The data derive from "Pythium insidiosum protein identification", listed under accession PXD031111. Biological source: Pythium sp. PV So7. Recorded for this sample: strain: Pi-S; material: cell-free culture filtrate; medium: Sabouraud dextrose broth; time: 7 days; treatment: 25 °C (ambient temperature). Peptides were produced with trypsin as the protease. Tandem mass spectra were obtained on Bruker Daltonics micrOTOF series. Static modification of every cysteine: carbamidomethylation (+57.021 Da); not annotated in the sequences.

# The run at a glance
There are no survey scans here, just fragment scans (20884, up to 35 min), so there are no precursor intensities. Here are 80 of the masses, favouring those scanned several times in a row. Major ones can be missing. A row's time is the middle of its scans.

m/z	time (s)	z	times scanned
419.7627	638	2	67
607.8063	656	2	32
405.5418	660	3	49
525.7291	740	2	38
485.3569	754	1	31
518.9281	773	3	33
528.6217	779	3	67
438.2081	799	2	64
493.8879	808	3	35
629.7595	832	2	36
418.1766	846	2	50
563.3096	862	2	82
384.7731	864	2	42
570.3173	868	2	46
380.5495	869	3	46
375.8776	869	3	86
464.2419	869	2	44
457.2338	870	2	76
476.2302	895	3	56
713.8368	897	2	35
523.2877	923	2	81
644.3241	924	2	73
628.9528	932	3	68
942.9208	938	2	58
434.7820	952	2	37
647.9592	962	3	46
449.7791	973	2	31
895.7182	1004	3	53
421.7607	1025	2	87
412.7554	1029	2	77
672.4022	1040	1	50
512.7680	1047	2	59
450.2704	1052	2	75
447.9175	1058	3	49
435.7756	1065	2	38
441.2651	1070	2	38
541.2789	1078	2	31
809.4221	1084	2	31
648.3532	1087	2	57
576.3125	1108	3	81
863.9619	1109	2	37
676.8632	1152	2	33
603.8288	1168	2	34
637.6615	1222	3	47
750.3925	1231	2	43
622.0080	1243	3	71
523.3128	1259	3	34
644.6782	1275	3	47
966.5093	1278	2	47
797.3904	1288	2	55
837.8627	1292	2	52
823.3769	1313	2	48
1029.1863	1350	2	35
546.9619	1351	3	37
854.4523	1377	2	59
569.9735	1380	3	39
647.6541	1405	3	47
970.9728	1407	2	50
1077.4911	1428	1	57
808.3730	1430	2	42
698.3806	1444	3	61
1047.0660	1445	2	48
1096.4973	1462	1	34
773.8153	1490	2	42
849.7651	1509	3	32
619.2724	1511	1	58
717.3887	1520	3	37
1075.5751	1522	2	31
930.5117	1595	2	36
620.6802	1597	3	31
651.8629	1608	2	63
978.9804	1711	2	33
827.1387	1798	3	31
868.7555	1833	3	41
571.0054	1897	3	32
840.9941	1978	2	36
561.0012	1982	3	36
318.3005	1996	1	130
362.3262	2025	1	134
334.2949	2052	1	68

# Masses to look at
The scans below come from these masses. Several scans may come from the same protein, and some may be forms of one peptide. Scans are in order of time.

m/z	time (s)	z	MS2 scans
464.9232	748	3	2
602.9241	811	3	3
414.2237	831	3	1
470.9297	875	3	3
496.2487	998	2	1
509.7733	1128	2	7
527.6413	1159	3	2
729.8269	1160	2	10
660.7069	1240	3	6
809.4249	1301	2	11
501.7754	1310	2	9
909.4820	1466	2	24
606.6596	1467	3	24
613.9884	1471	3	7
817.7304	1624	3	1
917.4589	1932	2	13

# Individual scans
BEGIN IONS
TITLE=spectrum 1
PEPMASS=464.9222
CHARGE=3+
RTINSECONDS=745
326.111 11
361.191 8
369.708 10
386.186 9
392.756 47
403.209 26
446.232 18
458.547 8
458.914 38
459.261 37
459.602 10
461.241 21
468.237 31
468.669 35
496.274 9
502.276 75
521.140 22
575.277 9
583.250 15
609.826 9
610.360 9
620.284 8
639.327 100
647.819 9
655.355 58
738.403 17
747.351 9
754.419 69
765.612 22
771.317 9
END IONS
Sequences that fit:
- QVRDGVVHVNNR [0.90]
Fragment ions: 361.191 y6-NH3++ | 369.708 y6++ | 386.186 y3-NH3 | 403.209 y3 | 458.914 precursor-H2O+++ | 502.276 y4 | 609.826 b11++ | 639.327 y5 | 655.355 b6 | 738.403 y6 | 754.419 b7

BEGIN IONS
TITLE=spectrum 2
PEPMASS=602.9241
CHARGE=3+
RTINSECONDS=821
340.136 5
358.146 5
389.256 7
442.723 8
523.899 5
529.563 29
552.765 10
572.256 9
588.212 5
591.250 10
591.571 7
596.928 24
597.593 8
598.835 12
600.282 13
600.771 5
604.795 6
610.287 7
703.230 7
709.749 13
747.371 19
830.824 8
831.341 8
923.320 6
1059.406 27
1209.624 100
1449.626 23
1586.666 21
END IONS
Sequences that fit:
- GYHDDN(deam)GYHGWDGGKK [0.99]
Fragment ions: 340.136 b3-H2O | 358.146 b3 | 389.256 y4 | 442.723 y8++ | 529.563 y14+++ | 552.765 y10++ | 588.212 b5 | 596.928 precursor-H2O+++ | 610.287 y11++ | 703.230 b6 | 709.749 b12++ | 747.371 y7 | 830.824 b15++ | 923.320 b8 | 1449.626 y13 | 1586.666 y14

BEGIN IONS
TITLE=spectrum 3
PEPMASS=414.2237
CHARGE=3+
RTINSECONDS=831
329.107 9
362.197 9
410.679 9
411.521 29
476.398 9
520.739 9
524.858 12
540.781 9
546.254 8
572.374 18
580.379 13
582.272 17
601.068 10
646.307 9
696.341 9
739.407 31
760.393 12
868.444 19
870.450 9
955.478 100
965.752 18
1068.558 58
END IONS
Sequences that fit:
- TALSETAKD(me)YK [0.25]
- TALSETAK(me)DYK [0.10]
- something unlisted [0.65]
Fragment ions (top candidate): 739.407 y6 | 868.444 y7 | 955.478 y8 | 1068.558 y9

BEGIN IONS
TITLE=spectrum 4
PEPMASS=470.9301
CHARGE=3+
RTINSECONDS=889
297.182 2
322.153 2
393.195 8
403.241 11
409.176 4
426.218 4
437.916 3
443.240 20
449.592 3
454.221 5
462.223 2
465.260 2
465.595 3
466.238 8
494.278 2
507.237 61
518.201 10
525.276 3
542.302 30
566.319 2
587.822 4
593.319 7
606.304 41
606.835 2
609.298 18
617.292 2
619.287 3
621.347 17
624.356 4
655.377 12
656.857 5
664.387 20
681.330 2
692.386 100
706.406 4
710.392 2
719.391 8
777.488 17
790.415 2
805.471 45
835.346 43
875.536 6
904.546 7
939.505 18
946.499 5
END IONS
Sequences that fit:
- VHRDLAIVNAM(ox)R [0.99]
Fragment ions: 322.153 y2 | 393.195 y3 | 403.241 b7++ | 443.240 y4-CH4SO | 449.592 precursor-CH4SO+++ | 507.237 y4 | 587.822 y10++ | 606.304 y5 | 621.347 b5 | 664.387 a6 | 692.386 b6 | 719.391 y6 | 790.415 y7 | 805.471 b7 | 904.546 b8

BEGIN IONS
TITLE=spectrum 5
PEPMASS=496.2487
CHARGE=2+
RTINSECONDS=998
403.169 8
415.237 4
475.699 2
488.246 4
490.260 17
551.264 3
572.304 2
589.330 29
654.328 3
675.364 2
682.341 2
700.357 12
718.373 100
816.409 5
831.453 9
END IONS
Sequences that fit:
- CIEVSVER [0.99]
Fragment ions: 403.169 b3 | 490.260 y4 | 572.304 y5-NH3 | 589.330 y5 | 700.357 y6-H2O | 718.373 y6 | 831.453 y7

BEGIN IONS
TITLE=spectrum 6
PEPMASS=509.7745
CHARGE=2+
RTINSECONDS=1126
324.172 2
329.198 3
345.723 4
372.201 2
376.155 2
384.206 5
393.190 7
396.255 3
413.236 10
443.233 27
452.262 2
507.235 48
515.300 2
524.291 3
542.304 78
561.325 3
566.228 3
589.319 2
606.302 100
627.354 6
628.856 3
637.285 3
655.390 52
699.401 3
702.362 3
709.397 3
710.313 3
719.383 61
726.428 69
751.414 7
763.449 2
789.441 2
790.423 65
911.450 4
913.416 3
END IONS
Compared with scan 4, the neutral mass is about 392.23 Da lighter. Shared peaks include scan 4's y3, y4, y5, y6 and y7. Shifted by that mass: scan 4's b7 to 413.236 (b4 here).
Sequences that fit:
- DLAIVNAM(ox)R [0.99]
Fragment ions: 393.190 y3 | 413.236 b4 | 443.233 y4-CH4SO | 452.262 y8++ | 507.235 y4 | 542.304 y5-CH4SO | 606.302 y5 | 655.390 y6-CH4SO | 702.362 y6-NH3 | 719.383 y6 | 726.428 y7-CH4SO | 790.423 y7

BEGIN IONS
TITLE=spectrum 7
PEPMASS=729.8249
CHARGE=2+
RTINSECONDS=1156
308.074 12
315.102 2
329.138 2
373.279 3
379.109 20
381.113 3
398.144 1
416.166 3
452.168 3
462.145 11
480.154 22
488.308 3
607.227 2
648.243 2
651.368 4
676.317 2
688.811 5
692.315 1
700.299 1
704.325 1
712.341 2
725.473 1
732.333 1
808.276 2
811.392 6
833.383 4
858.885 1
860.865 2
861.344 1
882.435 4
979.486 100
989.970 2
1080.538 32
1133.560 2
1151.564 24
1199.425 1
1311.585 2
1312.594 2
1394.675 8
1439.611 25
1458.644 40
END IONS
Sequences that fit: none found

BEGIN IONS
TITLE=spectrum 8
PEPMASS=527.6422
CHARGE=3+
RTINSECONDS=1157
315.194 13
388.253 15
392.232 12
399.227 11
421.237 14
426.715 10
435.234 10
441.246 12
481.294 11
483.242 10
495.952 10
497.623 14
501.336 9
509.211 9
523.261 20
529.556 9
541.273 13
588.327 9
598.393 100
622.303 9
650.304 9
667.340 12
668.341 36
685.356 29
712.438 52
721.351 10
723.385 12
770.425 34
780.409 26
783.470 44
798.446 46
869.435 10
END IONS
Sequences that fit:
- QKELEGIANPILQK [0.90]
Fragment ions: 388.253 y3 | 392.232 y7++ | 435.234 b8++ | 501.336 y4 | 588.327 b11-H2O++ | 598.393 y5 | 667.340 b6-H2O | 685.356 b6 | 712.438 y6 | 783.470 y7 | 798.446 b7

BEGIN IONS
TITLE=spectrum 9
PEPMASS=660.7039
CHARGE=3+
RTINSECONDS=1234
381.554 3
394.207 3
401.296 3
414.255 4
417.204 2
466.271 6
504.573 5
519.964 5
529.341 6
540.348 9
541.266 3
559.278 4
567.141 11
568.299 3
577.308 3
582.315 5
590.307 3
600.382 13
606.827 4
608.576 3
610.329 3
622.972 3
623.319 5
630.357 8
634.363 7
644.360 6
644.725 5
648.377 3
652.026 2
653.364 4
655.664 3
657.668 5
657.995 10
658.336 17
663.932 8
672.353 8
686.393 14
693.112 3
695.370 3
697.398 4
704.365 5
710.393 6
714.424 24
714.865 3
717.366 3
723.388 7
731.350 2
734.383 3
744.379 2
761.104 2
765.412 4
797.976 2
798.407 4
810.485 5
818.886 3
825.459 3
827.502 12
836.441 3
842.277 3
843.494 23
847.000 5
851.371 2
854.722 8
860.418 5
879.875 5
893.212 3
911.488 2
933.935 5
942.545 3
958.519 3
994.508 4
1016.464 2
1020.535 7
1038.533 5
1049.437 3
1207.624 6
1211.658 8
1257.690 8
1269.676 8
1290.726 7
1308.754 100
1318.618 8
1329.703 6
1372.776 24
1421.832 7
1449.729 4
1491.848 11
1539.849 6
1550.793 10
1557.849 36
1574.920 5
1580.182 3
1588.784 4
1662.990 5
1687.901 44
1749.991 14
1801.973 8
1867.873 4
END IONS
Sequences that fit:
- SKPNQPAIWMLNAQILR [0.55]
- something unlisted [0.45]
Fragment ions: 414.255 y7++ | 529.341 y4 | 568.299 b10-H2O++ | 600.382 y5 | 697.398 y6-NH3 | 714.424 y6 | 717.366 b13-H2O++ | 723.388 b7 | 810.485 y7-NH3 | 827.502 y7 | 836.441 b8 | 1257.690 y10

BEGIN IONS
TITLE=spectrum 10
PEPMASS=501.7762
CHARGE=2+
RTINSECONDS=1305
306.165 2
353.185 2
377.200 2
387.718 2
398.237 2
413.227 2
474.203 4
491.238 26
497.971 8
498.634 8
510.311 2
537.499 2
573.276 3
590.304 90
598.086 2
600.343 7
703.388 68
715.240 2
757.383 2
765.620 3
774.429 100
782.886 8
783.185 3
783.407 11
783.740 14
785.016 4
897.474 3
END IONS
Relative to scan 6, the neutral mass is about 16.00 Da lighter. Shifted by that mass: scan 6's y3 to 377.200, y4 to 491.238, y5 to 590.304, y6 to 703.388, y7 to 774.429.
Sequences that fit:
- DLAIVNAMR [0.99]
Fragment ions: 306.165 y2 | 377.200 y3 | 387.718 y7++ | 398.237 int AIVN | 474.203 y4-NH3 | 491.238 y4 | 573.276 y5-NH3 | 590.304 y5 | 703.388 y6 | 774.429 y7

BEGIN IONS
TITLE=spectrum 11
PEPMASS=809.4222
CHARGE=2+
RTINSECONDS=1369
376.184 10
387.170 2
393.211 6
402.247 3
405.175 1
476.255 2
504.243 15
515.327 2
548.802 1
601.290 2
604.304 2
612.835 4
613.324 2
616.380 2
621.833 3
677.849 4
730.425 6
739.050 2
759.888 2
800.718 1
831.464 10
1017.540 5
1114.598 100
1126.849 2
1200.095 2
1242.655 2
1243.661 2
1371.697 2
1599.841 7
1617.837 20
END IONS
Sequences that fit:
- VFEQPWTNTLQVR [0.99]
Fragment ions: 376.184 b3 | 402.247 y3 | 405.175 int FEQ | 504.243 b4 | 515.327 y4 | 548.802 y9-H2O++ | 601.290 b5 | 612.835 y10-H2O++ | 613.324 y10-NH3++ | 616.380 y5 | 621.833 y10++ | 677.849 y11-NH3++ | 730.425 y6 | 759.888 y12++ | 831.464 y7 | 1017.540 y8 | 1114.598 y9 | 1242.655 y10 | 1243.661 y10 isotope | 1371.697 y11 | 1617.837 precursor

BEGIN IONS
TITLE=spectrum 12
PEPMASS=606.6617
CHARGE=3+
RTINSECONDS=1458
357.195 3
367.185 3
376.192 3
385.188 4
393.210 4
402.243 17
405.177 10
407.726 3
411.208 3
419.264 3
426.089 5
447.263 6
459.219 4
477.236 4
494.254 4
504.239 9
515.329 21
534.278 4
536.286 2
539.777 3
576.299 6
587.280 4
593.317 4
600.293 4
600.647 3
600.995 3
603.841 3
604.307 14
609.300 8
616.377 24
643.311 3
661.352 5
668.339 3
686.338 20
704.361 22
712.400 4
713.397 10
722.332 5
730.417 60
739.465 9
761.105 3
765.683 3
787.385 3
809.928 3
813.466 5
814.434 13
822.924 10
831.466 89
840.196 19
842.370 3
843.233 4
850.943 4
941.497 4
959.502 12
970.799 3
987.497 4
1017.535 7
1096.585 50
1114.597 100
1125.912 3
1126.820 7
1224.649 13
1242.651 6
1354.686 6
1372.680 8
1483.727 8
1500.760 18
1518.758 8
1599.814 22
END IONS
Compared with scan 11, the neutral mass is about 200.13 Da heavier. Recurring here: scan 11's y3, y4, y5, y6, y7, y8, y9 and y10. Shifted by that mass: scan 11's b4 to 704.361 (b6 here).
Sequences that fit:
- VTVFEQPWTNTLQVR [0.99]
Fragment ions: 357.195 y6-NH3++ | 385.188 int PWT | 402.243 y3 | 405.177 int FEQ | 407.726 y7-NH3++ | 419.264 a4 | 447.263 b4 | 477.236 int TVFE | 515.329 y4 | 576.299 b5 | 600.647 precursor-H2O+++ | 616.377 y5 | 686.338 b6-H2O | 704.361 b6 | 712.400 y6-H2O | 713.397 y6-NH3 | 730.417 y6 | 813.466 y7-H2O | 814.434 y7-NH3 | 831.466 y7 | 850.943 y14-H2O++ | 959.502 a8 | 987.497 b8 | 1017.535 y8 | 1096.585 y9-H2O | 1114.597 y9 | 1224.649 y10-H2O | 1242.651 y10 | 1354.686 y11-NH3 | 1500.760 y12-H2O | 1518.758 y12 | 1599.814 y13-H2O

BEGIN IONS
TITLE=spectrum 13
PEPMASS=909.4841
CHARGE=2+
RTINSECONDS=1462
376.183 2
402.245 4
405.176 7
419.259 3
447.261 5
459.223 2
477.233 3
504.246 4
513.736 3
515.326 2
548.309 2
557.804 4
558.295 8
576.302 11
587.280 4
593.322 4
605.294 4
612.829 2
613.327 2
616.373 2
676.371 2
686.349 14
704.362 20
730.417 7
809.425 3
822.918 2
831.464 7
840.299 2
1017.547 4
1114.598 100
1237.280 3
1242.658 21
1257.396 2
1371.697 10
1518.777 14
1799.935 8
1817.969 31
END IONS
The same neutral mass as scan 12, at another charge and at about the same time. Recurring here: scan 12's y4, y5, y6, y7, y8, y9, y10 and y12.
Sequences that fit:
- VTVFEQPWTNTLQVR [0.99]
Fragment ions: 376.183 int VFE | 402.245 y3 | 405.176 int FEQ | 447.261 b4 | 477.233 int TVFE | 504.246 int VFEQ | 515.326 y4 | 548.309 a5 | 557.804 y9++ | 558.295 b5-H2O | 576.302 b5 | 612.829 y10-H2O++ | 613.327 y10-NH3++ | 616.373 y5 | 686.349 y11++ | 704.362 b6 | 730.417 y6 | 809.425 y13++ | 831.464 y7 | 1017.547 y8 | 1114.598 y9 | 1242.658 y10 | 1371.697 y11 | 1518.777 y12

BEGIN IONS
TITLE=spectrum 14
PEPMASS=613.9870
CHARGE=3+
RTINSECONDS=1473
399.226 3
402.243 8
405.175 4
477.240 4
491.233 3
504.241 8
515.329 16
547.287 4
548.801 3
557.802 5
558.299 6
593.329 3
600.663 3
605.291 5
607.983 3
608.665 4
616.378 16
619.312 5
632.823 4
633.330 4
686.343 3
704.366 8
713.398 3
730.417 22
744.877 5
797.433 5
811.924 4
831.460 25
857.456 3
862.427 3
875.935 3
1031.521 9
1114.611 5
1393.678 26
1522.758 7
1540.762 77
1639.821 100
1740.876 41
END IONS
Relative to scan 12, this peptide measures about 21.98 Da heavier. Recurring here: that scan's y3, y4, y5, y6, y7 and y9. Moved by the same mass: that scan's y12 to 1540.762.
Sequences that fit:
- VTVFEQPWTNTLQVR, carrying a sodium ion in place of a proton (+21.982 Da) at an undetermined site [0.90]
Fragment ions: 402.243 y3 | 515.329 y4 | 548.801 y9-H2O++ | 557.802 y9++ | 558.299 y9++ isotope | 607.983 precursor-H2O+++ | 616.378 y5 | 713.398 y6-NH3 | 730.417 y6 | 831.460 y7 | 862.427 y14-NH3++ | 1114.611 y9 | 1393.678 y11 | 1522.758 y12-H2O | 1540.762 y12 | 1639.821 y13 | 1740.876 y14

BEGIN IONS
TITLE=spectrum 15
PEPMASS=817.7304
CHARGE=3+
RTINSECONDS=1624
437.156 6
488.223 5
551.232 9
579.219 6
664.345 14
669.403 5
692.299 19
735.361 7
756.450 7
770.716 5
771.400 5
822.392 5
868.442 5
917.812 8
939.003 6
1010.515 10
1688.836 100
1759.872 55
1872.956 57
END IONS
Sequences that fit:
- AACEFLAPDFGDDDRALLDALR [0.60]
- something unlisted [0.40]
Fragment ions: 1010.515 y18++ | 1688.836 y15 | 1759.872 y16 | 1872.956 y17

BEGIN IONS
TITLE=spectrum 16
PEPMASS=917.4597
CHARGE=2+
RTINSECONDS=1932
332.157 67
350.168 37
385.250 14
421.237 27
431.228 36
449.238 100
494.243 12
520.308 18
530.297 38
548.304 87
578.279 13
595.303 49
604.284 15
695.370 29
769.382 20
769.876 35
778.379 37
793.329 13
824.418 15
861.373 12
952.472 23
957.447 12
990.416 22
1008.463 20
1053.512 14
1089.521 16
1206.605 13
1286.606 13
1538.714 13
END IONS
Sequences that fit:
- YSVVVFEQTWTNTLF [0.99]
Fragment ions: 332.157 b3-H2O | 350.168 b3 | 431.228 b4-H2O | 449.238 b4 | 520.308 a5 | 530.297 b5-H2O | 548.304 b5 | 578.279 y5-NH3 | 595.303 y5 | 695.370 b6 | 824.418 b7 | 952.472 b8 | 1053.512 b9 | 1286.606 y10 | 1538.714 b13-NH3

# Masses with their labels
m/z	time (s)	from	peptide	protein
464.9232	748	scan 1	QVRDGVVHVNNR	Haloacid dehalogenase-like hydrolase (A0AAD5LAT8)
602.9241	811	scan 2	GYHDDN(deam)GYHGWDGGKK	glucan endo-1,3-beta-D-glucosidase (A0AAD5Q6S5)
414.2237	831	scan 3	TALSETAKD(me)YK (only a guess)	Haloacid dehalogenase-like hydrolase (A0AAD5LAT8), if the peptide is right
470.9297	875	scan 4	VHRDLAIVNAM(ox)R	Alpha-amylase (A0A8K1FDE6)
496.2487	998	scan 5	CIEVSVER	Mucin-like protein (A0AAD5LU42)
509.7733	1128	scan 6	DLAIVNAM(ox)R	Alpha-amylase (A0A8K1FDE6)
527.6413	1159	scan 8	QKELEGIANPILQK	Hsp70-like protein (A0AAD5QBK3)
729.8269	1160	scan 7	unknown	-
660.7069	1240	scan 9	SKPNQPAIWMLNAQILR (uncertain)	glucan endo-1,3-beta-D-glucosidase (A0AAD5Q6S5), if the peptide is right
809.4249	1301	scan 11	VFEQPWTNTLQVR	AB hydrolase-1 domain-containing protein (A0AAD5LNI1)
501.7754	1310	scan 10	DLAIVNAMR	Alpha-amylase (A0A8K1FDE6)
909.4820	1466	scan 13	VTVFEQPWTNTLQVR	AB hydrolase-1 domain-containing protein (A0AAD5LNI1)
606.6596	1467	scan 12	VTVFEQPWTNTLQVR	AB hydrolase-1 domain-containing protein (A0AAD5LNI1)
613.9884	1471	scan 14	VTVFEQPWTNTLQVR plus a sodium ion in place of a proton (+21.982 Da), site not determined	AB hydrolase-1 domain-containing protein (A0AAD5LNI1)
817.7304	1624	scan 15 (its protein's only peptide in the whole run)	AACEFLAPDFGDDDRALLDALR (uncertain)	Lysosomal Pro-X carboxypeptidase (A0AAD5LGG9), if the peptide is right (rests on one peptide)
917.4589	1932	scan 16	YSVVVFEQTWTNTLF	Cystatin domain-containing protein (A0AAD5LRM4)

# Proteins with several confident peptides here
- Scans 4, 6 and 10: 2 peptides of Alpha-amylase (Poli38472_006829, A0A8K1FDE6, Pythium oligandrum). These scans cover residues 722-733 of its 752 residues.
- Scans 11, 12, 13 and 14: 2 peptides of AB hydrolase-1 domain-containing protein (P43SY_003478, A0AAD5LNI1, Pythium insidiosum). These scans cover residues 417-431 of its 437 residues.